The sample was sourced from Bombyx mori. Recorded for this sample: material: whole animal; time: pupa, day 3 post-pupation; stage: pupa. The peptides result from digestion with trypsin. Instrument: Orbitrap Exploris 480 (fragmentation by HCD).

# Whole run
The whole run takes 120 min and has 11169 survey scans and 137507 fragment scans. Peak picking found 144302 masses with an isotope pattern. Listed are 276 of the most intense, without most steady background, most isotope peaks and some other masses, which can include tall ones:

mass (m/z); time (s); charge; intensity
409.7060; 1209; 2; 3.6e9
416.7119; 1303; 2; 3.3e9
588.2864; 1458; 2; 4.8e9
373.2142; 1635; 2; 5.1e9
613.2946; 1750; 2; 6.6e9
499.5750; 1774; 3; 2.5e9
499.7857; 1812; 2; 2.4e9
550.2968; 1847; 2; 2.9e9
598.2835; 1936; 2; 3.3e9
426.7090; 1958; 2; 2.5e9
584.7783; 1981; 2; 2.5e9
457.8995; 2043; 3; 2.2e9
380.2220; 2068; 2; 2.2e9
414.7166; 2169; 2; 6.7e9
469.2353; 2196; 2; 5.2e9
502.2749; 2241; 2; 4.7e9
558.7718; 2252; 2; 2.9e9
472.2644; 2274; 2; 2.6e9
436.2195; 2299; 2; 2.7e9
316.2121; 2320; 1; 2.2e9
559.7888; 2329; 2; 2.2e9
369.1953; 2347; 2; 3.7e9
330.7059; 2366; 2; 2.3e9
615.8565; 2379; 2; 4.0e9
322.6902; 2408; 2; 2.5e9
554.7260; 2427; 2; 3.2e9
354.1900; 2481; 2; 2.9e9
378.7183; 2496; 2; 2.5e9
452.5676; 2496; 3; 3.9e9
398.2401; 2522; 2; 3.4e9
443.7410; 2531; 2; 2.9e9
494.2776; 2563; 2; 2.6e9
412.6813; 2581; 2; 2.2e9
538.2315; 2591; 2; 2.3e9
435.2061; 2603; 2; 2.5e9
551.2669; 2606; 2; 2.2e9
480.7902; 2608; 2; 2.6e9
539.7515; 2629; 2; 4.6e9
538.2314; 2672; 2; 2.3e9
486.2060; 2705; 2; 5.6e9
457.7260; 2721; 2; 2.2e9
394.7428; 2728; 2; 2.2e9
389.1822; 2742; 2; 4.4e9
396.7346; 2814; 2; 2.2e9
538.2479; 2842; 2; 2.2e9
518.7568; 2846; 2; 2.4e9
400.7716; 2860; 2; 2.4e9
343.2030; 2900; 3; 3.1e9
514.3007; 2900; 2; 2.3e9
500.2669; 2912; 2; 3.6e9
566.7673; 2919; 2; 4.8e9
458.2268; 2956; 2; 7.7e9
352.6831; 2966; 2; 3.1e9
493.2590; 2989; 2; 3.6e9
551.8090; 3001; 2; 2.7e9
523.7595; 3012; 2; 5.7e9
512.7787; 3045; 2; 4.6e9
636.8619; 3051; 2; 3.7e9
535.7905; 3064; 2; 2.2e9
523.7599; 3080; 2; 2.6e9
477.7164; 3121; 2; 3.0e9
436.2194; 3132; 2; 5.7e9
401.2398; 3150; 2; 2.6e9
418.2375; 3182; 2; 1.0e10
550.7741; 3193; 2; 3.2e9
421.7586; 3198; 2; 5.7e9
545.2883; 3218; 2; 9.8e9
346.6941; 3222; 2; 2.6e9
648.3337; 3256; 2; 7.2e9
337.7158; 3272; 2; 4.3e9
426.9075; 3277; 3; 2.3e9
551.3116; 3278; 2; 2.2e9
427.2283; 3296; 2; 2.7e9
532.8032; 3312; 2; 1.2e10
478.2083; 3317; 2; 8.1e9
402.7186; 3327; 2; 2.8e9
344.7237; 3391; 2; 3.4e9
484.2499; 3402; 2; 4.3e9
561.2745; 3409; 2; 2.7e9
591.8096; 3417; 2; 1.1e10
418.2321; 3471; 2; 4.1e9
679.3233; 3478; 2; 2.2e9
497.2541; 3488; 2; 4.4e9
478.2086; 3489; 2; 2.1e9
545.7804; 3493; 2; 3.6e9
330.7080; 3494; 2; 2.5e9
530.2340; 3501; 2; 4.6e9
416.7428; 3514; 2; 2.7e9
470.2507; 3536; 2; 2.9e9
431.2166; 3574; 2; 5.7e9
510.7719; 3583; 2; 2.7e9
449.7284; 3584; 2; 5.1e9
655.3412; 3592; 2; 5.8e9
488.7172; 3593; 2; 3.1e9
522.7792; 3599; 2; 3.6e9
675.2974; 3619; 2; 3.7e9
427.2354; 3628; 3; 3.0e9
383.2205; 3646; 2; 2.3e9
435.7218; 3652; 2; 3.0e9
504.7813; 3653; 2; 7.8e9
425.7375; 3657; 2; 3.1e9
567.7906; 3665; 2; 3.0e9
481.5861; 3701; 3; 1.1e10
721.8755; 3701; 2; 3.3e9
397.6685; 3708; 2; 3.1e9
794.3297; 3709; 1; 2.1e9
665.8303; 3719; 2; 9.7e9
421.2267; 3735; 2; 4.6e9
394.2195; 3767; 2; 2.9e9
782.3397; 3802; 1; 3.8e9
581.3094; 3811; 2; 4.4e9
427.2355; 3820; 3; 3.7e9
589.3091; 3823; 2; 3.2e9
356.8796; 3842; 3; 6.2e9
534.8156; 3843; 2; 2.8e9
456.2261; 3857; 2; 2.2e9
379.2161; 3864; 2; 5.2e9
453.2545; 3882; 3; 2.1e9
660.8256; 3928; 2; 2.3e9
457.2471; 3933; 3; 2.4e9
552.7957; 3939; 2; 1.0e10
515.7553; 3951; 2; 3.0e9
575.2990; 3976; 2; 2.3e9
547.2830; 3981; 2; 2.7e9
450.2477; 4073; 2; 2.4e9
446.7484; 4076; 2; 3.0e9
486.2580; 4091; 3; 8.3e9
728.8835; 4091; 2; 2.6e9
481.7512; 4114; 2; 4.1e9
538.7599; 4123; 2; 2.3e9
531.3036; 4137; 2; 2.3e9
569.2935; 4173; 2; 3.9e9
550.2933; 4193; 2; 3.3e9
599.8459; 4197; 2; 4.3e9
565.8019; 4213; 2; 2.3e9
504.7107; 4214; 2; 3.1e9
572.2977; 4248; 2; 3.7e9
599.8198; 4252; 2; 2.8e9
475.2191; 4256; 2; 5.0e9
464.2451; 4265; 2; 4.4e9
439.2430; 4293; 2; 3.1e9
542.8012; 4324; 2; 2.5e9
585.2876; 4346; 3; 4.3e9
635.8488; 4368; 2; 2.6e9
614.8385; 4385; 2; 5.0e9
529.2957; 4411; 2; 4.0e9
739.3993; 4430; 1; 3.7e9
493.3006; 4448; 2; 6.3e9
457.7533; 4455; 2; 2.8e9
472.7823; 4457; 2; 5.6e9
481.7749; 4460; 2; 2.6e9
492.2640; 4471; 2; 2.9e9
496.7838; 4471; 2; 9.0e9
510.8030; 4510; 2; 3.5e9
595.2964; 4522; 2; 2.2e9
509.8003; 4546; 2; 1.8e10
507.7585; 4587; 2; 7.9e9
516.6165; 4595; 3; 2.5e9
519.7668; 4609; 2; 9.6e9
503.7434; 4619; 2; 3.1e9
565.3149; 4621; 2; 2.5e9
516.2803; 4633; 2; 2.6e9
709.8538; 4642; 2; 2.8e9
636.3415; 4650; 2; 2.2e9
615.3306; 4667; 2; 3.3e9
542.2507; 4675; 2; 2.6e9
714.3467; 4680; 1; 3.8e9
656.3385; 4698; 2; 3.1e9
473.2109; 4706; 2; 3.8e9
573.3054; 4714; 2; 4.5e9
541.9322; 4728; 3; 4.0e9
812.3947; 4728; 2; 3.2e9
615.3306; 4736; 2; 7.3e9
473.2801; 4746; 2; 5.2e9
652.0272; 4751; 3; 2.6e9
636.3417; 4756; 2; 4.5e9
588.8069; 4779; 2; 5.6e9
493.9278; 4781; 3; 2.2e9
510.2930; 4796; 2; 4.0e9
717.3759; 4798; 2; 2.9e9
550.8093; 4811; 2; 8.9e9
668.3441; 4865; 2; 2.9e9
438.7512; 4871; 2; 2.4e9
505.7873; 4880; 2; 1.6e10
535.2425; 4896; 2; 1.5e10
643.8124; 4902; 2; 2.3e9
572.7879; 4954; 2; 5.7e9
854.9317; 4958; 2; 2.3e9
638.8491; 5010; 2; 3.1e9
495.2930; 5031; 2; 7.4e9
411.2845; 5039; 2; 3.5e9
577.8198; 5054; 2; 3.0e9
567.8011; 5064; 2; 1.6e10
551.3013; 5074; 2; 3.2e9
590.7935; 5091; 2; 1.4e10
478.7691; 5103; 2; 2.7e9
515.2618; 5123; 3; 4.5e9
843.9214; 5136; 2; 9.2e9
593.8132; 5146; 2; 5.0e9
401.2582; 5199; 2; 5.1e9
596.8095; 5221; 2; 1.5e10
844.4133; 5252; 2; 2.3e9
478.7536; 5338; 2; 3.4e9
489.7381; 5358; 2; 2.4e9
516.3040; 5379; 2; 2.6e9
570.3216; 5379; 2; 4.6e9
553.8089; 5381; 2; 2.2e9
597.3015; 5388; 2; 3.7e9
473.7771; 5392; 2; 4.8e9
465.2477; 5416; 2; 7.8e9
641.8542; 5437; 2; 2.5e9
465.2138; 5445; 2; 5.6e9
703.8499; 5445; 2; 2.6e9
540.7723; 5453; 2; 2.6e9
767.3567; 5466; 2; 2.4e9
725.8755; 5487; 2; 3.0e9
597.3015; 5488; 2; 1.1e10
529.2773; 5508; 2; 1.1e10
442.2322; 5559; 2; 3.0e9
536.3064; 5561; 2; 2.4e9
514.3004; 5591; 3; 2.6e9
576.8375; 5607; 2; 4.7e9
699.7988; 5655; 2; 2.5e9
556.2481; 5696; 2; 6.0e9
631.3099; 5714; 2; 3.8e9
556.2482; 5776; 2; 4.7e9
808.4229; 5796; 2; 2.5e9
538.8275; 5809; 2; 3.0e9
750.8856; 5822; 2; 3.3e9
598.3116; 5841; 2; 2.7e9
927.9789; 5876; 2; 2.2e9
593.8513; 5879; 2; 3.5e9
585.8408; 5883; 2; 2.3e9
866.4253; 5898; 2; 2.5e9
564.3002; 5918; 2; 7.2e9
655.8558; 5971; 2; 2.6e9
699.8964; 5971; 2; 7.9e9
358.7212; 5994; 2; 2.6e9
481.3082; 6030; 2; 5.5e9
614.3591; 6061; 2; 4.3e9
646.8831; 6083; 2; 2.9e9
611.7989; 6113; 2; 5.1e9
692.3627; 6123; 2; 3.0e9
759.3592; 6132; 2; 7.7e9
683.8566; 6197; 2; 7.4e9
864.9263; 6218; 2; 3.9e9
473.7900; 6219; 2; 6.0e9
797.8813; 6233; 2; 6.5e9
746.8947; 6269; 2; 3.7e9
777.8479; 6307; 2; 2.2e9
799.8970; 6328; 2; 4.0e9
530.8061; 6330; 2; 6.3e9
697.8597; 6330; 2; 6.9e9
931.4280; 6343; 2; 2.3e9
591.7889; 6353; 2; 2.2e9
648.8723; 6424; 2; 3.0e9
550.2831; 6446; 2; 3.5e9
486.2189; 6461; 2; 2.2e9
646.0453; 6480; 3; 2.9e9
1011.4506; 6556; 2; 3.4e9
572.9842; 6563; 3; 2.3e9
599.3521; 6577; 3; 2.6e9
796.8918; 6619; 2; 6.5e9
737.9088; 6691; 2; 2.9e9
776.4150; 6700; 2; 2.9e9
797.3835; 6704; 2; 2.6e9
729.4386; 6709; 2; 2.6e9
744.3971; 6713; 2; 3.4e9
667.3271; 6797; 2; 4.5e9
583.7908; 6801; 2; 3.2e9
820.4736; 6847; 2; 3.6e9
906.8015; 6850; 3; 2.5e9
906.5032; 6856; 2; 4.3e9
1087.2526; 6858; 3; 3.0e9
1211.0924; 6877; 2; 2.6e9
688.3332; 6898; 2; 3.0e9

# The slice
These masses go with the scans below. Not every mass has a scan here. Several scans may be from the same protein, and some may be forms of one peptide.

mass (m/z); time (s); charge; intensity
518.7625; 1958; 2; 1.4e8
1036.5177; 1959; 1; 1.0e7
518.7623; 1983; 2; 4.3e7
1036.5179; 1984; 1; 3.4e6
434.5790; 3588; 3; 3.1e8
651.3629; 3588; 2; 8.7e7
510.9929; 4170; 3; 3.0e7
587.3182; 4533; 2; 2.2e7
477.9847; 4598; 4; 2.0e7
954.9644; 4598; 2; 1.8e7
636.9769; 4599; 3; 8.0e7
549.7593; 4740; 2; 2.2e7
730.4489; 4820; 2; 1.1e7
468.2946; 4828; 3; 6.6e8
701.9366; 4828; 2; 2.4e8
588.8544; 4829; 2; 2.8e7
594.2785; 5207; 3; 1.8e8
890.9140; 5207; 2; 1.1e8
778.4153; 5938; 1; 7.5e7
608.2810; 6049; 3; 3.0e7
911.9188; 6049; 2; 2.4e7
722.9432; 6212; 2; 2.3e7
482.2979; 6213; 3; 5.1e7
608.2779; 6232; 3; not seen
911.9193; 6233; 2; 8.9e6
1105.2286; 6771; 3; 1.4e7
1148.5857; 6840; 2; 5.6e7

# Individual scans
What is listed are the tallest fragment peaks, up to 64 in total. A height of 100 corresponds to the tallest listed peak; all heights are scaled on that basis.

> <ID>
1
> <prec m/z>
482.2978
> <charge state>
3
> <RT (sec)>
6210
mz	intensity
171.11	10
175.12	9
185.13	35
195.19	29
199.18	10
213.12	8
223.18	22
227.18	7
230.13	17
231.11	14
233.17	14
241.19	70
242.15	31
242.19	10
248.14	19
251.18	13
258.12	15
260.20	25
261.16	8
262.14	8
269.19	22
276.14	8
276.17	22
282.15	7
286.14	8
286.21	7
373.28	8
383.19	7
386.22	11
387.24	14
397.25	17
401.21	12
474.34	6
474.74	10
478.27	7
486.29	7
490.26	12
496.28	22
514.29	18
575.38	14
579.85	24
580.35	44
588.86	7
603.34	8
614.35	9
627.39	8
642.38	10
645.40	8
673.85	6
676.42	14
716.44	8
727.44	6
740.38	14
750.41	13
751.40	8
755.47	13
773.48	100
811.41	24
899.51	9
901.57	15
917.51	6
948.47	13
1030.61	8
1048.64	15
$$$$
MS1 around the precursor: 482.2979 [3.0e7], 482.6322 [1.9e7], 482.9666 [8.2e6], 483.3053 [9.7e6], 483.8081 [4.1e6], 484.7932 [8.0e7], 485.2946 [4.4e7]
Fragment ions: 260.20 y2 +IK, 373.28 y3 +L, 474.34 y4 +T, 575.38 y5 +T, 676.42 y6 +T, 773.48 y7 +P, 387.24 y7(2+), 901.57 y8 +K, 1048.64 y9 +F, 588.86 y10(2+) +Q, 645.40 y11(2+) +L, 269.19 b2 +[Acetyl]-LL, 397.25 b3 +Q, 486.29 b8(2+), 755.47 y7-H2O, 1030.61 y9-H2O, 579.85 y10-H2O(2+), 580.35 y10-NH3(2+), 251.18 b2-H2O, 241.19 a2, 199.18 int. LI-CO, 227.18 int. LI, 242.15 int. LQ, 248.14 int. QF-CO, 276.14 int. QF, 276.17 int. FK, 401.21 int. PTTT, 514.29 int. PTTTL
Rank 1: [Acetyl]-LLQFKPTTTLIK, very likely
Protein: Fatty acid binding protein (BmFABP2, Q2F5R6)

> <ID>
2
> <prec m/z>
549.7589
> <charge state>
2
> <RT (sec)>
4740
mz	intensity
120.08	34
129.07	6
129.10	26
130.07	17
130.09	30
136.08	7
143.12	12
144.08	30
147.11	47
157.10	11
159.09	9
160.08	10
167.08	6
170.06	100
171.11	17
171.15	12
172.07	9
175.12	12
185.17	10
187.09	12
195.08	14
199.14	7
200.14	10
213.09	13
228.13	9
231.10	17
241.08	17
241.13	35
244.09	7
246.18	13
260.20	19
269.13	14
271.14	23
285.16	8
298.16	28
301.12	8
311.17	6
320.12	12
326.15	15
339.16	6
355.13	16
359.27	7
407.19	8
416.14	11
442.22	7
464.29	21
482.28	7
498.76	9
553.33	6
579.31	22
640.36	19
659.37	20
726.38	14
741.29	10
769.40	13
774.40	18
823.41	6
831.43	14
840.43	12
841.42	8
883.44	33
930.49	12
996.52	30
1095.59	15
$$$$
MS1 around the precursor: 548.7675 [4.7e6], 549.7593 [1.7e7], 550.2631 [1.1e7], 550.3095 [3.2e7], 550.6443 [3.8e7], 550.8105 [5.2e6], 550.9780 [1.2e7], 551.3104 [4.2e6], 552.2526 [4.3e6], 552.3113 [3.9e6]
Fragment ions: 147.11 y1 +K, 260.20 y2 +L, 464.29 y4 +GF, 579.31 y5 +D, 726.38 y6 +F, 840.43 y7 +N, 129.10 y1-H2O, 130.09 y1-NH3, 823.41 y7-NH3, 241.08 b2-H2O, 355.13 b3-H2O, 231.10 a2, 320.12 int. FDG, 120.08 imm. F
Rank 1: EENFDGFLK, near certain
Protein: Fatty acid binding protein (BmFABP2, Q2F5R6)
Likely also present: VGNLAVVLNESAHVAR (3+), giving 157.10 b2, 175.12 y1, 271.14 b3, 482.28 y4, 640.36 y6, 769.40 y7, 883.44 y8, 996.52 y9, 1095.59 y10

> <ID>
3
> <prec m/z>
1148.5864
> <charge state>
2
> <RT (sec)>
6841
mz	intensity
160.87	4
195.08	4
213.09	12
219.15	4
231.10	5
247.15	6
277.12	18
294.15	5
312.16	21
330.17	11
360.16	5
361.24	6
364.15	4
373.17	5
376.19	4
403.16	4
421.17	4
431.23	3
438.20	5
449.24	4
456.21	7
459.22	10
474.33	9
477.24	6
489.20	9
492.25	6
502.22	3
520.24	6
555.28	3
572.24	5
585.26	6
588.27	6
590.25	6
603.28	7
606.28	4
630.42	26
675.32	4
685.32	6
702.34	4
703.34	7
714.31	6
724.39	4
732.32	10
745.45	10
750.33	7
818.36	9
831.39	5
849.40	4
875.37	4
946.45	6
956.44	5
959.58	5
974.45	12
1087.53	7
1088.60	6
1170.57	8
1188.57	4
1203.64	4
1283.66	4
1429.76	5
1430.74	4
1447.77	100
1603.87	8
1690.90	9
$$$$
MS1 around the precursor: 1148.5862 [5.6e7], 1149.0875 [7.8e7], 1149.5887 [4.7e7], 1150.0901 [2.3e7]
Fragment ions: 361.24 y3 +TIK, 474.33 y4 +L, 630.42 y6 +GV, 745.45 y7 +D, 959.58 y9 +TI, 1203.64 y11 +DE, 1447.77 y13 +PF, 724.39 y13(2+), 1603.87 y15 +GV, 1690.90 y16 +S, 231.10 b2 +ET, 330.17 b3 +V, 477.24 b4 +F, 606.28 b5 +E, 750.33 b7 +SG, 849.40 b8 +V, 946.45 b9 +P, 1429.76 y13-H2O, 1430.74 y13-NH3, 213.09 b2-H2O, 312.16 b3-H2O, 459.22 b4-H2O, 588.27 b5-H2O, 732.32 b7-H2O, 831.39 b8-H2O, 449.24 a4, 219.15 int. VF-CO, 247.15 int. VF, 277.12 int. FE, 360.16 int. PFD, 364.15 int. FES, 373.17 int. ESGV, 421.17 int. FESG, 489.20 int. PFDE, 590.25 int. PFDET
Rank 1: ETVFESGVPFDETIDGVLTIK, near certain
Protein: Fatty acid binding protein (BmFABP2, Q2F5R6)

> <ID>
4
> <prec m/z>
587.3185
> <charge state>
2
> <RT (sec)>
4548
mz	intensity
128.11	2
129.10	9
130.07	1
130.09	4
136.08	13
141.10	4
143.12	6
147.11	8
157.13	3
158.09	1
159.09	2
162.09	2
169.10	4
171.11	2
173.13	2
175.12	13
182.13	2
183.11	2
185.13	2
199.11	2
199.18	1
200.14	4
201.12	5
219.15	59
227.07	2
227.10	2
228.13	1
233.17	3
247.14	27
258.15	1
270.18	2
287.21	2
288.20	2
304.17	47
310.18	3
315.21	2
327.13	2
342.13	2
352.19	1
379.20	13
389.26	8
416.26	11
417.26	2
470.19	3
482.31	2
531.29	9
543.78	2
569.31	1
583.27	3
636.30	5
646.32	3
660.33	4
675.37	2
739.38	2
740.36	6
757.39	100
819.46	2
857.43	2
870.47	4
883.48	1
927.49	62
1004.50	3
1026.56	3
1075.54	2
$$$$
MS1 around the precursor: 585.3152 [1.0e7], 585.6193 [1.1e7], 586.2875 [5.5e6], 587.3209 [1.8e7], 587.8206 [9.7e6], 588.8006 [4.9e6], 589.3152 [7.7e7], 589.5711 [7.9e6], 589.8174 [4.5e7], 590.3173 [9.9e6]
Fragment ions: 175.12 y1 +R, 288.20 y2 +I, 416.26 y3 +Q, 531.29 y4 +D, 660.33 y5 +E, 757.39 y6 +P, 379.20 y6(2+), 870.47 y7 +L, 927.49 y8 +G, 1026.56 y9 +V, 247.14 b2 +FV, 304.17 b3 +G, 158.09 y1-NH3, 739.38 y6-H2O, 740.36 b7-H2O, 219.15 a2, 143.12 int. GL-CO, 171.11 int. GL, 199.11 int. PE-CO, 227.10 int. PE, 270.18 int. VGL, 342.13 int. PED, 470.19 int. PEDQ, 583.27 int. PEDQI
Rank 1: FVGLPEDQIR, near certain
Protein: Fatty acid binding protein (BmFABP2, Q2F5R6)

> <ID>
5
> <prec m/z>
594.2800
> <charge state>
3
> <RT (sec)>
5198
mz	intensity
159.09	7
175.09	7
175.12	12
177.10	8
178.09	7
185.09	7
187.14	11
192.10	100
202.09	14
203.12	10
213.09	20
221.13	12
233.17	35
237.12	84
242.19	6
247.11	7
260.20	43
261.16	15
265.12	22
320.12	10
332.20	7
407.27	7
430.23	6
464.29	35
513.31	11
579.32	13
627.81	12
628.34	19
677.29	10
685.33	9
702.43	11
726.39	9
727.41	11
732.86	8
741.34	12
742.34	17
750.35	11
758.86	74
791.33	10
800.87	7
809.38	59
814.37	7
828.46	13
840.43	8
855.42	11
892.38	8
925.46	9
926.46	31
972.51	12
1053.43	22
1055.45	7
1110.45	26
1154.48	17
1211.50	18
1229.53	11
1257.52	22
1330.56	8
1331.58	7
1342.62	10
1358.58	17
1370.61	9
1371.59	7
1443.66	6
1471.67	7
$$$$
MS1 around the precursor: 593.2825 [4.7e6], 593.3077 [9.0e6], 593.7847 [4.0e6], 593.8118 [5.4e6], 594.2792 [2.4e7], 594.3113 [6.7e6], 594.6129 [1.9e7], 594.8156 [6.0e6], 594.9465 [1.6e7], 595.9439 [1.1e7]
Against scan 2, this peptide measures about 682.31 Da heavier. The peaks in common include scan 2's y2, y4, y5, y6 and y7.
Fragment ions: 260.20 y2 +LK, 407.27 y3 +F, 464.29 y4 +G, 579.32 y5 +D, 726.39 y6 +F, 840.43 y7 +N, 627.81 y10(2+) +REE, 685.33 y11(2+) +D, 758.86 y12(2+) +F, 809.38 y13(2+) +T, 265.12 b2 +YT, 1055.45 b8, 242.19 y2-H2O, 750.35 y12-NH3(2+), 800.87 y13-NH3(2+), 247.11 b2-H2O, 237.12 a2, 320.12 int. FDG
Rank 1: YTFDREENFDGFLK, near certain
Protein: Fatty acid binding protein (BmFABP2, Q2F5R6)

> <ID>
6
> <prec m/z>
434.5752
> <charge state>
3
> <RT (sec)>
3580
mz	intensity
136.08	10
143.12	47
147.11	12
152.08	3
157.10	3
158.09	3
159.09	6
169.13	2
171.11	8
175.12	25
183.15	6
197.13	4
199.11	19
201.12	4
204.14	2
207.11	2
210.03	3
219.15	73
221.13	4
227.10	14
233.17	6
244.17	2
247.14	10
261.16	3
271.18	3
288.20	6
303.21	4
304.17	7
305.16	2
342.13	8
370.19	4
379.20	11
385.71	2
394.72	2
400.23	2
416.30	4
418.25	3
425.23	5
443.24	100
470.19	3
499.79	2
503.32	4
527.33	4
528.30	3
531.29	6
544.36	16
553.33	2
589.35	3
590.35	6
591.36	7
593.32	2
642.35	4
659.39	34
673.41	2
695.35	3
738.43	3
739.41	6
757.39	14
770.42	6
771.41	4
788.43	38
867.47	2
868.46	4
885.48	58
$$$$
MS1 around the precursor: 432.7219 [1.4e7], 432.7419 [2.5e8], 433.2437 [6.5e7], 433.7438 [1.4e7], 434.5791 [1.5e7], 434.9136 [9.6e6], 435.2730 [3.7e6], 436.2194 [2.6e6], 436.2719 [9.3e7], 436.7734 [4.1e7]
Compared with scan 4, this peptide measures about 128.08 Da heavier. Shared peaks include that scan's b2 and b3. Shifted by that mass, divided by the ion's charge: that scan's y3 to 544.36 (y4 here), y4 to 659.39 (y5 here), y5 to 788.43 (y6 here), y6 to 885.48 (y7 here), y6(2+) to 443.24 (y7(2+) here).
Fragment ions: 147.11 y1 +K, 303.21 y2 +R, 416.30 y3 +I, 544.36 y4 +Q, 659.39 y5 +D, 788.43 y6 +E, 394.72 y6(2+), 885.48 y7 +P, 443.24 y7(2+), 499.79 y8(2+) +L, 528.30 y9(2+) +G, 247.14 b2 +FV, 304.17 b3 +G, 527.33 y4-NH3, 770.42 y6-H2O, 771.41 y6-NH3, 385.71 y6-H2O(2+), 867.47 y7-H2O, 868.46 y7-NH3, 219.15 a2, 143.12 int. GL-CO, 157.10 int. VG, 171.11 int. GL, 199.11 int. PE-CO, 227.10 int. PE, 342.13 int. PED, 470.19 int. PEDQ
Rank 1: FVGLPEDQIRK, very likely
Protein: Fatty acid binding protein (BmFABP2, Q2F5R6)

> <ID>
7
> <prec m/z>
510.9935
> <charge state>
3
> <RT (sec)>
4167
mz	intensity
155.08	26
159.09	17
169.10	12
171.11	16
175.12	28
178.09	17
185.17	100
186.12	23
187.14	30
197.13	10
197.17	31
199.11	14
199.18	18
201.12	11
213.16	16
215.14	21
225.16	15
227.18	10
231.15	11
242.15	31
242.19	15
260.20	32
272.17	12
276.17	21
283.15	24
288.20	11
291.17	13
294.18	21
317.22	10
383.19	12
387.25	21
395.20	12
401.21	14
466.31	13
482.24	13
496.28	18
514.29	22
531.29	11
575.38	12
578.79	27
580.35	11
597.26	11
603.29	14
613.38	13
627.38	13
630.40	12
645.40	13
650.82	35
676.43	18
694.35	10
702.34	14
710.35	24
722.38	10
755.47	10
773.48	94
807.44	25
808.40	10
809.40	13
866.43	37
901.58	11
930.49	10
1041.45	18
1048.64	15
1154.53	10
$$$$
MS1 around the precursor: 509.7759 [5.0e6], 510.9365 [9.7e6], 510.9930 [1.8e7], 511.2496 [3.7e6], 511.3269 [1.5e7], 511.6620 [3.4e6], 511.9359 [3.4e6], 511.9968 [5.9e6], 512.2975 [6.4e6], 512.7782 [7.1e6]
Against scan 1, this peptide measures about 86.09 Da heavier. Recurring here: scan 1's y2, y5, y6, y7, y7(2+), y8, y9 and y11(2+).
Fragment ions: 260.20 y2 +IK, 187.14 y3(2+) +L, 575.38 y5 +TT, 676.43 y6 +T, 773.48 y7 +P, 387.25 y7(2+), 901.58 y8 +K, 1048.64 y9 +F, 645.40 y11(2+) +LQ, 242.19 b2 +KL, 630.40 b5 +LQF, 755.47 y7-H2O, 225.16 b2-NH3, 466.31 b4-NH3, 613.38 b5-NH3, 627.38 b11-H2O(2+), 401.21 int. PTTT, 514.29 int. PTTTL
Rank 1: KLLQFKPTTTLIK, near certain
Protein: Fatty acid binding protein (BmFABP2, Q2F5R6)

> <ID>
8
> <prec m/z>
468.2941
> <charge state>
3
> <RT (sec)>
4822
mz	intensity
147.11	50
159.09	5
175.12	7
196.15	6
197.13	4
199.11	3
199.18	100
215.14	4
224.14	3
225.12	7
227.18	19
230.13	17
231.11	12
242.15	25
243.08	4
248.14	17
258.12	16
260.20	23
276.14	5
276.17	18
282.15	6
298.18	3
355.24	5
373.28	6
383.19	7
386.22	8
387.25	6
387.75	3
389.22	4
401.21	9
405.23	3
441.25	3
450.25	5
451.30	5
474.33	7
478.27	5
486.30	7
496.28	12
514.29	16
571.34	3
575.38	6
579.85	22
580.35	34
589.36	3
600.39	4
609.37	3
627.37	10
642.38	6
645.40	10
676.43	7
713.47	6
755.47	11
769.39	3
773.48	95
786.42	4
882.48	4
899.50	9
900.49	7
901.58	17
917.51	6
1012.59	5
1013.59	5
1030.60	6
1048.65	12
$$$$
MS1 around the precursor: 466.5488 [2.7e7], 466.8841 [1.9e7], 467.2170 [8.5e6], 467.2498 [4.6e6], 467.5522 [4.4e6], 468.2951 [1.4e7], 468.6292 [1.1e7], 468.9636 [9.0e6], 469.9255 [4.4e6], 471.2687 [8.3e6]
Compared with scan 1, the neutral mass is about 42.01 Da lighter. The peaks in common include scan 1's y4, y5, y6, y7, y7(2+), y8, y9 and y11(2+). Shifted by that mass: that scan's b2 to 227.18, b3 to 355.24.
Fragment ions: 147.11 y1 +K, 260.20 y2 +I, 373.28 y3 +L, 474.33 y4 +T, 575.38 y5 +T, 676.43 y6 +T, 773.48 y7 +P, 387.25 y7(2+), 901.58 y8 +K, 451.30 y8(2+), 1048.65 y9 +F, 645.40 y11(2+) +LQ, 227.18 b2 +LL, 355.24 b3 +Q, 1030.60 b9, 755.47 y7-H2O, 579.85 y10-H2O(2+), 580.35 y10-NH3(2+), 1012.59 b9-H2O, 1013.59 b9-NH3, 199.18 a2, 197.13 int. TL-H2O, 199.11 int. PT, 215.14 int. TL, 242.15 int. LQ, 248.14 int. QF-CO, 276.14 int. QF, 276.17 int. FK, 389.22 int. LQF, 401.21 int. PTTT, 514.29 int. PTTTL, 627.37 int. PTTTLI
Rank 1: LLQFKPTTTLIK, near certain
Protein: Fatty acid binding protein (BmFABP2, Q2F5R6)

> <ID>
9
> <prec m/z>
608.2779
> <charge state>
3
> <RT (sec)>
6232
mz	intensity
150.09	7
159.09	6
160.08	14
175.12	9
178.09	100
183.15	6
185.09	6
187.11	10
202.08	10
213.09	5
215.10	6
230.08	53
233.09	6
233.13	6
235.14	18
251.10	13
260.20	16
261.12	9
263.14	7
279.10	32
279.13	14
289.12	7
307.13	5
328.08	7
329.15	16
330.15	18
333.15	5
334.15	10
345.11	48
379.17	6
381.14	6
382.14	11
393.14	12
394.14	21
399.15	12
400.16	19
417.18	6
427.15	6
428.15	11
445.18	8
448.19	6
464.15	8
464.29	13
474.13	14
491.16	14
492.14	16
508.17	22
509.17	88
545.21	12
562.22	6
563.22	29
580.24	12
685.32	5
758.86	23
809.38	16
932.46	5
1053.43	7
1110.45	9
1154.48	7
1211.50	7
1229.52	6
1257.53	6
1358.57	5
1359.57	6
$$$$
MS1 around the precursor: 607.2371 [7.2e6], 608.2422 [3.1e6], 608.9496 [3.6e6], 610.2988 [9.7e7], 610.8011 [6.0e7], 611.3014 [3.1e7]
Fragment ions: 260.20 y2 +LK, 464.29 y4 +GF, 685.32 y11(2+), 758.86 y12(2+) +F, 809.38 y13(2+) +T, 307.13 b2 +[Acetyl]-YT, 289.12 b2-H2O, 178.09 a1, 279.13 a2
Rank 1: [Acetyl]-YTFDREENFDGFLK, toss-up
Protein: Fatty acid binding protein (BmFABP2, Q2F5R6), if the peptide is right

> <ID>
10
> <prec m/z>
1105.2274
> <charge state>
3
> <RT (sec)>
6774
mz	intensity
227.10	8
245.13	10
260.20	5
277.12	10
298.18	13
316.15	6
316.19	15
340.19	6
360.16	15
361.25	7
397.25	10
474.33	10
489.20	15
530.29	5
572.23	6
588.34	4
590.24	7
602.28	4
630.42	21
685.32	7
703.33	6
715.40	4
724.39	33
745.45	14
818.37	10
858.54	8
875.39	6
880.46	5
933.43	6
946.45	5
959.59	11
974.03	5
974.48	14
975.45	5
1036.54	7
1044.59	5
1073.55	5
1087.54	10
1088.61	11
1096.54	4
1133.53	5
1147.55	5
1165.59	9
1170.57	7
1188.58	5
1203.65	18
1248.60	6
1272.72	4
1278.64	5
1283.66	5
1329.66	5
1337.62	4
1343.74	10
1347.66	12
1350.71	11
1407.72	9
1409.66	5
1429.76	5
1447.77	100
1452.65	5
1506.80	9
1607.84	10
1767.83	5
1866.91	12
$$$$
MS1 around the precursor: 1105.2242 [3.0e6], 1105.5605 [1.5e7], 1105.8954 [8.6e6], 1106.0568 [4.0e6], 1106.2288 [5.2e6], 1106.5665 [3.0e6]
Relative to scan 3, the neutral mass is about 1017.50 Da heavier. The peaks in common include that scan's y3, y4, y6, y7, y9, y11, y13 and y13(2+). Moved by the same mass: that scan's b2 to 1248.60 (b12 here), b3 to 1347.66 (b13 here), b7 to 1767.83 (b17 here), b8 to 1866.91 (b18 here).
Fragment ions: 260.20 y2 +IK, 361.25 y3 +T, 474.33 y4 +L, 630.42 y6 +GV, 745.45 y7 +D, 858.54 y8 +I, 959.59 y9 +T, 1088.61 y10 +E, 1203.65 y11 +D, 1350.71 y12 +F, 1447.77 y13 +P, 724.39 y13(2+), 316.19 b3 +TIT, 530.29 b5 +VD, 1147.55 b11, 1248.60 b12 +T, 1347.66 b13 +V, 1767.83 b17, 1866.91 b18 +V, 1429.76 y13-H2O, 298.18 b3-H2O, 397.25 b4-H2O, 1329.66 b13-H2O, 245.13 int. PF, 277.12 int. FE, 316.15 int. TVD, 360.16 int. PFD, 489.20 int. PFDE, 590.24 int. PFDET, 703.33 int. PFDETI
Rank 1: TITVDSN[Deamidated]GTKETVFESGVPFDETIDGVLTIK, very likely
Protein: Fatty acid binding protein (BmFABP2, Q2F5R6)

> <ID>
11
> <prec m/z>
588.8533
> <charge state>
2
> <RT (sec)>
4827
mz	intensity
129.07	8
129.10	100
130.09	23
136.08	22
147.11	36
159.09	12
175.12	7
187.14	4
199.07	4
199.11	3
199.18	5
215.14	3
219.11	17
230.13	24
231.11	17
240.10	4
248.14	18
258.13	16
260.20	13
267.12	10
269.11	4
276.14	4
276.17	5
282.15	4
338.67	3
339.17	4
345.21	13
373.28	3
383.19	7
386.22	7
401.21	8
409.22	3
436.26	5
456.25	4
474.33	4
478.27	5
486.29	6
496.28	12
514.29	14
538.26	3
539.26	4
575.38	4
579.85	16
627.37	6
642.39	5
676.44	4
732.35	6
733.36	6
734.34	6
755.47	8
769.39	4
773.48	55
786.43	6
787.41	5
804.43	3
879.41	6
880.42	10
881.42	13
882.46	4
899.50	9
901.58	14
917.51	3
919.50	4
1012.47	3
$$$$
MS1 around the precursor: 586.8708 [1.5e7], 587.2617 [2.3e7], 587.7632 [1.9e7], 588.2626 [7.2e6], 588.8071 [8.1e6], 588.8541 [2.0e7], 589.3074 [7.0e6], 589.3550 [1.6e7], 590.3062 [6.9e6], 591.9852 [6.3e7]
Relative to scan 8, the neutral mass is about 226.17 Da lighter. The two peak together, so the shorter may have broken off the longer in the ion source. Recurring here: scan 8's y1, y2, y3, y4, y5, y7 and y8. Moved by the same mass: that scan's b9 to 804.43 (b7 here).
Fragment ions: 147.11 y1 +K, 260.20 y2 +I, 373.28 y3 +L, 474.33 y4 +T, 575.38 y5 +T, 773.48 y7 +PT, 901.58 y8 +K, 276.14 b2 +QF, 804.43 b7, 917.51 b8 +L, 129.10 y1-H2O, 130.09 y1-NH3, 755.47 y7-H2O, 258.13 b2-H2O, 386.22 b3-H2O, 787.41 b7-NH3, 899.50 b8-H2O, 248.14 a2, 579.85 parent-H2O(2+), 401.21 int. PTTT, 514.29 int. PTTTL, 627.37 int. PTTTLI
Rank 1: QFKPTTTLIK, near certain
Protein: Fatty acid binding protein (BmFABP2, Q2F5R6)

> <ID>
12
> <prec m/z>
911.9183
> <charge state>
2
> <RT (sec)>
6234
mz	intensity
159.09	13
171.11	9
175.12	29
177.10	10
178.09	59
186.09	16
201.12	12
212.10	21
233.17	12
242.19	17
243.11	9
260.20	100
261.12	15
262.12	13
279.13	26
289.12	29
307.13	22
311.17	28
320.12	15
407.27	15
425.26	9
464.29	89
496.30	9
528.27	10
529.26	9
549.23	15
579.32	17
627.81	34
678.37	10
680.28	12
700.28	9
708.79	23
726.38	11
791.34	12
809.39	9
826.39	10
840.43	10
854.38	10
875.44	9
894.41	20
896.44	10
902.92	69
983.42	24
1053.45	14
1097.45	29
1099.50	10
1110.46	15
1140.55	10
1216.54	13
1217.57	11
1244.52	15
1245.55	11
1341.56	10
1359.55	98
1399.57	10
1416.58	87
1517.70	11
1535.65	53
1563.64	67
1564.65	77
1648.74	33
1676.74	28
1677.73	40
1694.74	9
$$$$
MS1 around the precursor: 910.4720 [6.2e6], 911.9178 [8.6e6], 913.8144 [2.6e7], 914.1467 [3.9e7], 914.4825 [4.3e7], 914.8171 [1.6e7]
Relative to scan 5, the neutral mass is about 42.00 Da heavier. Recurring here: that scan's y2, y3, y4, y5, y6, y7, y10(2+) and y13(2+). Shifted by that mass: that scan's b2 to 307.13, b8 to 1097.45.
Fragment ions: 260.20 y2 +LK, 407.27 y3 +F, 464.29 y4 +G, 579.32 y5 +D, 726.38 y6 +F, 840.43 y7 +N, 627.81 y10(2+) +REE, 809.39 y13(2+) +TFD, 307.13 b2 +[Acetyl]-YT, 854.38 b6, 983.42 b7 +E, 1097.45 b8 +N, 549.23 b8(2+), 1244.52 b9 +F, 1359.55 b10 +D, 680.28 b10(2+), 1416.58 b11 +G, 708.79 b11(2+), 1563.64 b12 +F, 1676.74 b13 +L, 242.19 y2-H2O, 289.12 b2-H2O, 1341.56 b10-H2O, 1399.57 b11-NH3, 700.28 b11-NH3(2+), 178.09 a1, 279.13 a2, 1216.54 a9, 1535.65 a12, 902.92 parent-H2O(2+), 262.12 int. NF, 320.12 int. FDG, 1564.65 b12 isotope
Rank 1: [Acetyl]-YTFDREENFDGFLK, very likely
Protein: Fatty acid binding protein (BmFABP2, Q2F5R6)

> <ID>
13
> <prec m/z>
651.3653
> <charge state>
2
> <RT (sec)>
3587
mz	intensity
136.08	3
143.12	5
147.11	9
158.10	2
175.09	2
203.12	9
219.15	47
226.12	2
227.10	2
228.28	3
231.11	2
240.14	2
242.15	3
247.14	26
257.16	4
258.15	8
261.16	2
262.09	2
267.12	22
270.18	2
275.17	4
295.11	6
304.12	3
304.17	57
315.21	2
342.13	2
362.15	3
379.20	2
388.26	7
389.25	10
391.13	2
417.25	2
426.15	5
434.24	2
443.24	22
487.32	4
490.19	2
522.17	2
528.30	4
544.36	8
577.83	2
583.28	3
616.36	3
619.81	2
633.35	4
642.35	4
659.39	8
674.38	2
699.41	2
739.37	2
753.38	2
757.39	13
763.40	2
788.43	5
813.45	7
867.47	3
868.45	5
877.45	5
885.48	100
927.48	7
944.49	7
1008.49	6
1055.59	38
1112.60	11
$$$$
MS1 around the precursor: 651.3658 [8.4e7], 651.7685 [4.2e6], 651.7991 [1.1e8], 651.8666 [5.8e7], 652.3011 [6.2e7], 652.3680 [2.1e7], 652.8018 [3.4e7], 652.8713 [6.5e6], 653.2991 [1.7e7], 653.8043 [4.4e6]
The same neutral mass as scan 6, at another charge and at about the same time. Shared peaks include that scan's b3, y1, y4, y5, y6, y7, y7(2+) and y9(2+).
Fragment ions: 147.11 y1 +K, 544.36 y4 +QIR, 659.39 y5 +D, 788.43 y6 +E, 885.48 y7 +P, 443.24 y7(2+), 1055.59 y9 +GL, 528.30 y9(2+), 577.83 y10(2+) +V, 247.14 b2 +FV, 304.17 b3 +G, 417.25 b4 +L, 867.47 y7-H2O, 868.45 y7-NH3, 434.24 y7-H2O(2+), 219.15 a2, 389.25 a4, 227.10 int. PE, 242.15 int. QI, 270.18 int. VGL, 342.13 int. PED, 583.28 int. PEDQI, 739.37 int. PEDQIR
Rank 1: FVGLPEDQIRK, near certain
Protein: Fatty acid binding protein (BmFABP2, Q2F5R6)
Likely also present: M[Oxidation]FMNM[Oxidation]EVLQK (2+), giving 275.17 y2, 295.11 b2, 388.26 y3, 426.15 b3, 487.32 y4, 616.36 y5, 763.40 y6, 877.45 y7, 1008.49 y8

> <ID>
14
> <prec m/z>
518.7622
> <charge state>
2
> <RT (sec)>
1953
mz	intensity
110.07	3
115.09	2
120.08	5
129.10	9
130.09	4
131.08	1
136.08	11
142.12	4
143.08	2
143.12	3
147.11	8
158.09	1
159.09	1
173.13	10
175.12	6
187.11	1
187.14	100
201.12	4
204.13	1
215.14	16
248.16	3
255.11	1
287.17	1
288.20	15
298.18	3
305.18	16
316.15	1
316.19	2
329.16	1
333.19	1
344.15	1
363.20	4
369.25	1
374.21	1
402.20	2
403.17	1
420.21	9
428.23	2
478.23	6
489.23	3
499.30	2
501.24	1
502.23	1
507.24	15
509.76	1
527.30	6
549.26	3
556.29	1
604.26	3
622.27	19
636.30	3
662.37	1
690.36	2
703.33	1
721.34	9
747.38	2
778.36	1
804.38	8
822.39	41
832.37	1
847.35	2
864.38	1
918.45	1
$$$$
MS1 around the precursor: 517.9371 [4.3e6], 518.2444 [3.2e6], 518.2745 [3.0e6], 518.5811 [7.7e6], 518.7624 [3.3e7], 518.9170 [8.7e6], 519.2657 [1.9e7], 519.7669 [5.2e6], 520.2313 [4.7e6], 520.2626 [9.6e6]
Fragment ions: 147.11 y1 +K, 248.16 y2 +T, 305.18 y3 +G, 420.21 y4 +N[Deamidated], 507.24 y5 +S, 622.27 y6 +D, 721.34 y7 +V, 822.39 y8 +T, 215.14 b2 +TI, 316.19 b3 +T, 129.10 y1-H2O, 130.09 y1-NH3, 287.17 y3-H2O, 402.20 y4-H2O, 489.23 y5-H2O, 604.26 y6-H2O, 703.33 y7-H2O, 804.38 y8-H2O, 918.45 y9-NH3, 298.18 b3-H2O, 187.14 a2, 509.76 parent-H2O(2+), 173.13 int. TV-CO, 201.12 int. TV, 316.15 int. TVD
Rank 1: TITVDSN[Deamidated]GTK, near certain
Protein: Fatty acid binding protein (BmFABP2, Q2F5R6)

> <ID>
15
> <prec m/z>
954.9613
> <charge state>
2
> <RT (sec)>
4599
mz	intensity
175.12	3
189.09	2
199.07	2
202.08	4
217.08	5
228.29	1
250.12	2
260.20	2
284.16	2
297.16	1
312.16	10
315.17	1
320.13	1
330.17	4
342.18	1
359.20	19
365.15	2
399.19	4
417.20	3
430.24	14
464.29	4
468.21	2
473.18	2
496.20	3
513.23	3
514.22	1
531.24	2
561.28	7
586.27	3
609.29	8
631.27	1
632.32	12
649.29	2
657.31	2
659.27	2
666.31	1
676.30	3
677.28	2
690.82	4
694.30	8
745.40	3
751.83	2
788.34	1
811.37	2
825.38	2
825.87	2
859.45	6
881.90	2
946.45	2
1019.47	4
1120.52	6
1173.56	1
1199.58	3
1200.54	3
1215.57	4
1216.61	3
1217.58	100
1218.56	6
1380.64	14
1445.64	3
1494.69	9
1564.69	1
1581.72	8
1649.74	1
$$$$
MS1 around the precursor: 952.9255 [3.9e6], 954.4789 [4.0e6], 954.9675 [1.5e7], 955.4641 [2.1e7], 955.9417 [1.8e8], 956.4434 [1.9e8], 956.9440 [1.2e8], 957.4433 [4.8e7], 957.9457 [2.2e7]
Compared with scan 12, this peptide measures about 86.09 Da heavier. The peaks in common include that scan's y2 and y4. Moved by the same mass, divided by the ion's charge: that scan's b10 to 1445.64 (b11 here), b11(2+) to 751.83 (b12(2+) here), b12 to 1649.74 (b13 here).
Fragment ions: 260.20 y2 +LK, 464.29 y4 +GF, 1445.64 b11, 751.83 b12(2+) +G, 1649.74 b13 +F, 881.90 b14(2+) +L, 946.45 parent-NH3(2+)
Rank 1: KYTFDREENFDGFLK, very likely
Protein: Fatty acid binding protein (BmFABP2, Q2F5R6)
Likely also present: DTLSNYPTC[Carbamidomethyl]NIAMAPSR (2+), giving 175.12 y1, 217.08 b2, 330.17 b3, 359.20 y3, 417.20 b4, 430.24 y4, 531.24 b5, 561.28 y5, 632.32 y6, 694.30 b6, 745.40 y7, 859.45 y8, 1019.47 y9, 1120.52 y10, 1217.58 y11, 1380.64 y12, 1494.69 y13, 1581.72 y14

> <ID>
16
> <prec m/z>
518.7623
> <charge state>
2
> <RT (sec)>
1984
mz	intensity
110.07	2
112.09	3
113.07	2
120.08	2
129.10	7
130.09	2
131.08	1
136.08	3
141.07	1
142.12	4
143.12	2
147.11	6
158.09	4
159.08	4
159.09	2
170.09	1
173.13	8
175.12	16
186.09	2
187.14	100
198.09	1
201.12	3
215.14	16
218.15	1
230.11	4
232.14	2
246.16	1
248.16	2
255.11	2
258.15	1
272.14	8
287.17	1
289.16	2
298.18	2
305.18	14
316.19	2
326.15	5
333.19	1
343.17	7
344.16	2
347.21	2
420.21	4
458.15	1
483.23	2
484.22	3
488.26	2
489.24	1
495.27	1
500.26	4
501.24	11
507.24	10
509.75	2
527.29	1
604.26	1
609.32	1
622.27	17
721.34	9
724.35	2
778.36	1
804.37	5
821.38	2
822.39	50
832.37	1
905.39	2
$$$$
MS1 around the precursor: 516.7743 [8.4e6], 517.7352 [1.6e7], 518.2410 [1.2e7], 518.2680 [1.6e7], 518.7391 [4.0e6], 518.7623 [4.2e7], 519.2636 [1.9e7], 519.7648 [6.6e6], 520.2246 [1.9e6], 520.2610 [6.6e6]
Same precursor as scan 14. Recurring here: that scan's y1, y2, y3, y4, y5, y6, y7 and y8.
Fragment ions: 147.11 y1 +K, 248.16 y2 +T, 305.18 y3 +G, 420.21 y4 +N[Deamidated], 507.24 y5 +S, 622.27 y6 +D, 721.34 y7 +V, 822.39 y8 +T, 215.14 b2 +TI, 316.19 b3 +T, 129.10 y1-H2O, 130.09 y1-NH3, 287.17 y3-H2O, 489.24 y5-H2O, 604.26 y6-H2O, 804.37 y8-H2O, 298.18 b3-H2O, 187.14 a2, 131.08 int. GT-CO, 141.07 int. GT-H2O, 159.08 int. GT, 173.13 int. TV-CO, 201.12 int. TV
Rank 1: TITVDSN[Deamidated]GTK, near certain
Protein: Fatty acid binding protein (BmFABP2, Q2F5R6)

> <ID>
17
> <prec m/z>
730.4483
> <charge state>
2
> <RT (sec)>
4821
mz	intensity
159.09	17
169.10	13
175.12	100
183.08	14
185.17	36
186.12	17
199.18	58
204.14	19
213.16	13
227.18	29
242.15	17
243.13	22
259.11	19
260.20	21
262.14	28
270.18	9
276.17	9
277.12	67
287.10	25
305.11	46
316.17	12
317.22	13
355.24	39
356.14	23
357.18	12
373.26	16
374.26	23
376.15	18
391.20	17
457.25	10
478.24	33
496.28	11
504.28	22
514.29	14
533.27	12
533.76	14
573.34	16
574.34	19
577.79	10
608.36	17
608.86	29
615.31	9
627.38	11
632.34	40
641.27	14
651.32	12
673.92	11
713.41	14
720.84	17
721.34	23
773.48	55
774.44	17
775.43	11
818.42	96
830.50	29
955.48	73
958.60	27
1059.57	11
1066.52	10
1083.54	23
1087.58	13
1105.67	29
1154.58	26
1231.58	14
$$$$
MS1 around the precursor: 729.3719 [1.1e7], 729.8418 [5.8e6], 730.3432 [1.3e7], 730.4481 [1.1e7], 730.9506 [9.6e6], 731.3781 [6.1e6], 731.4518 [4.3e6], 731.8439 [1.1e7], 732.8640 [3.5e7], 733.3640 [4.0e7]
Compared with scan 8, this peptide measures about 57.02 Da heavier. Recurring here: that scan's b2 and b3. Shifted by that mass: scan 8's y1 to 204.14, y2 to 317.22, y7 to 830.50, y8 to 958.60, y9 to 1105.67.
Fragment ions: 204.14 y1 +K[Carbamidomethyl], 317.22 y2 +I, 830.50 y7, 958.60 y8 +K, 1105.67 y9 +F, 673.92 y11(2+) +LQ, 227.18 b2 +LL, 355.24 b3 +Q, 186.12 y1-H2O, 608.36 y10-H2O(2+), 608.86 y10-NH3(2+), 199.18 a2
Rank 1: LLQFKPTTTLIK[Carbamidomethyl], likely / LLQFK[Carbamidomethyl]PTTTLIK, long shot
Protein: Fatty acid binding protein (BmFABP2, Q2F5R6), if the peptide is right

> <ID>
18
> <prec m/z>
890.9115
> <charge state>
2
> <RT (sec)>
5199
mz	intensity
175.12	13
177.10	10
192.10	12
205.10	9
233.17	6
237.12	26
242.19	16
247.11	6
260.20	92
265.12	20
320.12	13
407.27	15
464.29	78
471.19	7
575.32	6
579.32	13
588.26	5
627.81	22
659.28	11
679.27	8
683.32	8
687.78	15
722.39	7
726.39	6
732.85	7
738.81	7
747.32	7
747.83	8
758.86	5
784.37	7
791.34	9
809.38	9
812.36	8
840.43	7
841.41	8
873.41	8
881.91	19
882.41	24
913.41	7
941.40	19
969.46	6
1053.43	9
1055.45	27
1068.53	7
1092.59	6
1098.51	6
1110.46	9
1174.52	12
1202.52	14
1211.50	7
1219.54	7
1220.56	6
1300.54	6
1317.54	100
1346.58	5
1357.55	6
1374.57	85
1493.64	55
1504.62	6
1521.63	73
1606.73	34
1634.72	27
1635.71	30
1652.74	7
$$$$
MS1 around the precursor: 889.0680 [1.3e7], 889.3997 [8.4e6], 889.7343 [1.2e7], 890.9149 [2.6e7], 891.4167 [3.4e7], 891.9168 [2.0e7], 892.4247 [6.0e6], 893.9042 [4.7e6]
Same neutral mass as scan 5, at another charge and at about the same time. Shared peaks include that scan's y3, y4, y5, y6, y7, y10(2+), y12(2+) and y13(2+).
Fragment ions: 260.20 y2 +LK, 407.27 y3 +F, 464.29 y4 +G, 579.32 y5 +D, 726.39 y6 +F, 840.43 y7 +N, 969.46 y8 +E, 1098.51 y9 +E, 627.81 y10(2+) +R, 758.86 y12(2+) +FD, 809.38 y13(2+) +T, 265.12 b2 +YT, 683.32 b5 +FDR, 812.36 b6 +E, 941.40 b7 +E, 1055.45 b8 +N, 1202.52 b9 +F, 1317.54 b10 +D, 659.28 b10(2+), 1374.57 b11 +G, 687.78 b11(2+), 1521.63 b12 +F, 1634.72 b13 +L, 242.19 y2-H2O, 247.11 b2-H2O, 1357.55 b11-NH3, 679.27 b11-NH3(2+), 1504.62 b12-NH3, 237.12 a2, 784.37 a6, 913.41 a7, 1174.52 a9, 1493.64 a12, 1606.73 a13, 881.91 parent-H2O(2+), 882.41 parent-NH3(2+), 177.10 int. GF-CO, 205.10 int. GF, 320.12 int. FDG, 1635.71 b13 isotope
Rank 1: YTFDREENFDGFLK, near certain
Protein: Fatty acid binding protein (BmFABP2, Q2F5R6)

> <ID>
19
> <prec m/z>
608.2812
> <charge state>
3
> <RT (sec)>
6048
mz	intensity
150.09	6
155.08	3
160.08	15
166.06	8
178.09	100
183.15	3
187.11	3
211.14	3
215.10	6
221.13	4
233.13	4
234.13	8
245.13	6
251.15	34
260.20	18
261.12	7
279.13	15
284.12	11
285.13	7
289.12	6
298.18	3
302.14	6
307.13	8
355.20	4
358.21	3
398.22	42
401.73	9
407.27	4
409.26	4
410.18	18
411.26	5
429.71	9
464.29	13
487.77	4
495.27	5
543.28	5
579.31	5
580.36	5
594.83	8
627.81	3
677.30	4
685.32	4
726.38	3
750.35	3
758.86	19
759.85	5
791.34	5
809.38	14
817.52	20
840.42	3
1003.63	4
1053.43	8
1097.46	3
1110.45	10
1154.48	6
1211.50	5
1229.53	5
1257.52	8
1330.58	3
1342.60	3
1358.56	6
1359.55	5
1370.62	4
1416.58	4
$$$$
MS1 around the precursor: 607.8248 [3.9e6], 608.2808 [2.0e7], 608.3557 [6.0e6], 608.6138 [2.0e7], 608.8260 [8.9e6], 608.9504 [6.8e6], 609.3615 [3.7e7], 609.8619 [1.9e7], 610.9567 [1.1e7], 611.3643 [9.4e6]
The same neutral mass as scan 12, at another charge, but 3 min earlier. Shared peaks include scan 12's y2, y3, y4, y5, y6, y7, y10(2+) and y13(2+).
Fragment ions: 260.20 y2 +LK, 407.27 y3 +F, 464.29 y4 +G, 579.31 y5 +D, 726.38 y6 +F, 840.42 y7 +N, 627.81 y10(2+) +REE, 685.32 y11(2+) +D, 758.86 y12(2+) +F, 809.38 y13(2+) +T, 307.13 b2 +[Acetyl]-YT, 1097.46 b8, 1359.55 b10 +FD, 1416.58 b11 +G, 750.35 y12-NH3(2+), 289.12 b2-H2O, 178.09 a1, 279.13 a2
Rank 1: [Acetyl]-YTFDREENFDGFLK, very likely
Protein: Fatty acid binding protein (BmFABP2, Q2F5R6)

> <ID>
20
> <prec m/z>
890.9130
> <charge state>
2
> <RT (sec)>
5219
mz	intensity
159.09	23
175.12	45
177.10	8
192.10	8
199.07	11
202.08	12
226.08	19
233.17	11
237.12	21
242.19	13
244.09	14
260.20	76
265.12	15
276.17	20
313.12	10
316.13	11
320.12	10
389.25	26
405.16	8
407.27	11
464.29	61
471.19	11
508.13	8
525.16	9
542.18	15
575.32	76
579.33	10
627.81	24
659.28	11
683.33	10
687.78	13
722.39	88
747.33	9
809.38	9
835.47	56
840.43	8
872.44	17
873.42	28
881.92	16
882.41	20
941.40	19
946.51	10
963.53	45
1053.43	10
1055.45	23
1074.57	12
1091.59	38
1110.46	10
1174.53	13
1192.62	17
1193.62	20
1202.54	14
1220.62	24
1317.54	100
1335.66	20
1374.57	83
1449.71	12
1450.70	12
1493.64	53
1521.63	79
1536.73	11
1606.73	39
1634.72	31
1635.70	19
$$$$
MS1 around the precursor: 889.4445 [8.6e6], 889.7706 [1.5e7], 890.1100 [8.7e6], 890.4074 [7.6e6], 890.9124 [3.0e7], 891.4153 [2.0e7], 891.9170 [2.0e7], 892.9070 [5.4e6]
The same precursor as scan 18 and at about the same time. Recurring here: that scan's b12, b13, y2, y3, y4, y7, y10(2+) and y13(2+).
Fragment ions: 260.20 y2 +LK, 407.27 y3 +F, 464.29 y4 +G, 840.43 y7 +NFD, 627.81 y10(2+) +REE, 809.38 y13(2+) +TFD, 265.12 b2 +YT, 941.40 b7, 1055.45 b8 +N, 1317.54 b10 +FD, 659.28 b10(2+), 1374.57 b11 +G, 687.78 b11(2+), 1521.63 b12 +F, 1634.72 b13 +L, 242.19 y2-H2O, 237.12 a2, 1493.64 a12, 1606.73 a13, 881.92 parent-H2O(2+), 882.41 parent-NH3(2+), 320.12 int. FDG
Rank 1: YTFDREENFDGFLK, near certain
Protein: Fatty acid binding protein (BmFABP2, Q2F5R6)
Likely also present: ENSNDEQQLFGELTR (2+), giving 175.12 y1, 244.09 b2, 276.17 y2, 389.25 y3, 575.32 y5, 722.39 y6, 835.47 y7, 963.53 y8, 1091.59 y9, 1220.62 y10, 1335.66 y11, 1449.71 y12, 1536.73 y13

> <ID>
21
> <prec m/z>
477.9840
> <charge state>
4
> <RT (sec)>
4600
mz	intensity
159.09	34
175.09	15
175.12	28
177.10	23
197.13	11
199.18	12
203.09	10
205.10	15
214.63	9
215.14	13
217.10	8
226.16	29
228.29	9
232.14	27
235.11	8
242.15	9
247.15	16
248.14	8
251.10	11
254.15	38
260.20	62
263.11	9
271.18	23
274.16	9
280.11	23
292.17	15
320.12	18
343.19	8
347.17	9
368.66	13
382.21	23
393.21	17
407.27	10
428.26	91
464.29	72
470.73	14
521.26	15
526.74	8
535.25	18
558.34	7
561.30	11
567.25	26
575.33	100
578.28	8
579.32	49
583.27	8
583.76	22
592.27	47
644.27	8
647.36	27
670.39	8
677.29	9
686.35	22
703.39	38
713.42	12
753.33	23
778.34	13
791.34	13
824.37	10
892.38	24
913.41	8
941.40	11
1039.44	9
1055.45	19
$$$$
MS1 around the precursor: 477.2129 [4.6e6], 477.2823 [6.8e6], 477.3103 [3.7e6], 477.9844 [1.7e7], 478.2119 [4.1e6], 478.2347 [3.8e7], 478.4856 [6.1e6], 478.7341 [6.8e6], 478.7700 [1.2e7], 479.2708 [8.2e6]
Against scan 5, the neutral mass is about 128.09 Da heavier. Shared peaks include that scan's y2, y3, y4 and y5. Shifted by that mass: scan 5's b2 to 393.21 (b3 here).
Fragment ions: 260.20 y2 +LK, 407.27 y3 +F, 464.29 y4 +G, 579.32 y5 +D, 292.17 b2 +KY, 393.21 b3 +T, 470.73 b7(2+), 535.25 b8(2+) +E, 592.27 b9(2+) +N, 274.16 b2-H2O, 526.74 b8-NH3(2+), 583.27 b9-H2O(2+), 583.76 b9-NH3(2+), 320.12 int. FDG
Rank 1: KYTFDREENFDGFLK, near certain
Protein: Fatty acid binding protein (BmFABP2, Q2F5R6)

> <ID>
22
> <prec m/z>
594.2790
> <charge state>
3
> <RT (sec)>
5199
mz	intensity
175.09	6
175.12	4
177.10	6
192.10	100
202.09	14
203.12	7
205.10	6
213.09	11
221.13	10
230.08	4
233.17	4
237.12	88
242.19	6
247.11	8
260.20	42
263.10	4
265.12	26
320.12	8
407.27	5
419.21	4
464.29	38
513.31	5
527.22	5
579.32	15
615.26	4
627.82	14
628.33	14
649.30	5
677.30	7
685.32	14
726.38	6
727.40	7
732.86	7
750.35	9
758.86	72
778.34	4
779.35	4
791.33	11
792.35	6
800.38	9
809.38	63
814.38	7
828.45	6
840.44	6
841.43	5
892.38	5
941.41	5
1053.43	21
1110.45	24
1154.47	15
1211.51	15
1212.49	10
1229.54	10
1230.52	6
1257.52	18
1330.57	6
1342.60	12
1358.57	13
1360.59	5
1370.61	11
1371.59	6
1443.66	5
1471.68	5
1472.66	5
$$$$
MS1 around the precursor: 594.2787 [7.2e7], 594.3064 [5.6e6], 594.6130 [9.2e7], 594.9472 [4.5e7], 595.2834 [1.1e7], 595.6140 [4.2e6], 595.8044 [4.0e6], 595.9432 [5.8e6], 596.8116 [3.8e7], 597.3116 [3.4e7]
The same precursor as scan 5 and at about the same time. Recurring here: that scan's y4, y5, y6, y7, y10(2+), y11(2+), y12(2+) and y13(2+).
Fragment ions: 260.20 y2 +LK, 407.27 y3 +F, 464.29 y4 +G, 579.32 y5 +D, 726.38 y6 +F, 840.44 y7 +N, 627.82 y10(2+) +REE, 685.32 y11(2+) +D, 758.86 y12(2+) +F, 809.38 y13(2+) +T, 265.12 b2 +YT, 527.22 b4 +FD, 941.41 b7 +REE, 242.19 y2-H2O, 750.35 y12-NH3(2+), 800.38 y13-H2O(2+), 247.11 b2-H2O, 237.12 a2, 177.10 int. GF-CO, 205.10 int. GF, 263.10 int. FD, 320.12 int. FDG, 419.21 int. FDR
Rank 1: YTFDREENFDGFLK, near certain
Protein: Fatty acid binding protein (BmFABP2, Q2F5R6)

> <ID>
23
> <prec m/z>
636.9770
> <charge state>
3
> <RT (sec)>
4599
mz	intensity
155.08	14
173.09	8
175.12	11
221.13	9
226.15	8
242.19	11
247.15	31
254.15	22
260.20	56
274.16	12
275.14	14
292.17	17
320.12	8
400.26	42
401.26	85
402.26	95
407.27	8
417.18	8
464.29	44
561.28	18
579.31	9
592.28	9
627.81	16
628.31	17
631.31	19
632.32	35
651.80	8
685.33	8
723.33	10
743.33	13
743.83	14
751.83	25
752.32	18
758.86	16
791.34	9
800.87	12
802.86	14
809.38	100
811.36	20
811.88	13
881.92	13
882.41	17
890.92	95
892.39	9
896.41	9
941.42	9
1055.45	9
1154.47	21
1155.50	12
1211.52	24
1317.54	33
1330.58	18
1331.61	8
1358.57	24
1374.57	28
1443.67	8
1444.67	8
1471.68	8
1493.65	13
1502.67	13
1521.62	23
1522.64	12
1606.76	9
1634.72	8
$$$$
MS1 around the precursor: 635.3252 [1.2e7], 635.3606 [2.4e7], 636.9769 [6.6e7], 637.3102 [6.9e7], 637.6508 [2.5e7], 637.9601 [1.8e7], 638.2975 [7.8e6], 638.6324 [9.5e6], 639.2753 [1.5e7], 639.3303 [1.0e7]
The same neutral mass as scan 15, at another charge and at about the same time. The peaks in common include scan 15's b12(2+), b14(2+), y2 and y4.
Fragment ions: 260.20 y2 +LK, 407.27 y3 +F, 464.29 y4 +G, 579.31 y5 +D, 627.81 y10(2+), 685.33 y11(2+) +D, 758.86 y12(2+) +F, 809.38 y13(2+) +T, 890.92 y14(2+) +Y, 292.17 b2 +KY, 592.28 b9(2+), 1330.58 b10 +F, 723.33 b11(2+) +D, 1502.67 b12 +G, 751.83 b12(2+), 881.92 b14(2+) +FL, 242.19 y2-H2O, 800.87 y13-NH3(2+), 882.41 y14-NH3(2+), 274.16 b2-H2O, 275.14 b2-NH3, 743.33 b12-NH3(2+), 631.31 parent-NH3(3+), 320.12 int. FDG, 628.31 y10(2+) isotope, 743.83 b12-NH3(2+) isotope
Rank 1: KYTFDREENFDGFLK, near certain
Protein: Fatty acid binding protein (BmFABP2, Q2F5R6)

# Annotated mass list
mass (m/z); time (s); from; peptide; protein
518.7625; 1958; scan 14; TITVDSN[Deamidated]GTK; BmFABP2
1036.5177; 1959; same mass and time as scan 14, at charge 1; TITVDSN[Deamidated]GTK; BmFABP2
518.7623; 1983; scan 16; TITVDSN[Deamidated]GTK; BmFABP2
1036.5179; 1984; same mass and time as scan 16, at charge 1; TITVDSN[Deamidated]GTK; BmFABP2
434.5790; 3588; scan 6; FVGLPEDQIRK; BmFABP2
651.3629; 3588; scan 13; FVGLPEDQIRK; BmFABP2
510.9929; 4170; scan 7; KLLQFKPTTTLIK; BmFABP2
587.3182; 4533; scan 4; FVGLPEDQIR; BmFABP2
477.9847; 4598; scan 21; KYTFDREENFDGFLK; BmFABP2
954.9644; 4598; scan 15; KYTFDREENFDGFLK; BmFABP2
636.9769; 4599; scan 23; KYTFDREENFDGFLK; BmFABP2
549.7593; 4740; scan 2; EENFDGFLK; BmFABP2
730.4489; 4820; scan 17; LLQFKPTTTLIK[Carbamidomethyl] (uncertain); BmFABP2, if the peptide is right
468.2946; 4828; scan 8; LLQFKPTTTLIK; BmFABP2
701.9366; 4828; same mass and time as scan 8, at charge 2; LLQFKPTTTLIK; BmFABP2
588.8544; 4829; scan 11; QFKPTTTLIK; BmFABP2
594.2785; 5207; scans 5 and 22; YTFDREENFDGFLK; BmFABP2
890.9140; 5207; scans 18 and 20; YTFDREENFDGFLK; BmFABP2
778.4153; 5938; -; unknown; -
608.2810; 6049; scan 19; [Acetyl]-YTFDREENFDGFLK; BmFABP2
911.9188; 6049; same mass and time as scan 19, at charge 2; [Acetyl]-YTFDREENFDGFLK; BmFABP2
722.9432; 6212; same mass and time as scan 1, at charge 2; [Acetyl]-LLQFKPTTTLIK; BmFABP2
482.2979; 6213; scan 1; [Acetyl]-LLQFKPTTTLIK; BmFABP2
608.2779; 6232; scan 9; [Acetyl]-YTFDREENFDGFLK (only a guess); BmFABP2, if the peptide is right
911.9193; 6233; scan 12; [Acetyl]-YTFDREENFDGFLK; BmFABP2
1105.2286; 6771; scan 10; TITVDSN[Deamidated]GTKETVFESGVPFDETIDGVLTIK; BmFABP2
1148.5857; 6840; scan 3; ETVFESGVPFDETIDGVLTIK; BmFABP2

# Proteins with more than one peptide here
- Scans 1, 2, 3, 4, 5, 6, 7, 8, 10, 11, 12, 13, 14, 15, 16, 18, 19, 20, 21, 22 and 23: 11 peptides of Fatty acid binding protein (BmFABP2, Q2F5R6). These scans cover residues 7-44 and 51-81 of its 132 residues. Scans 9 and 17 may belong here too.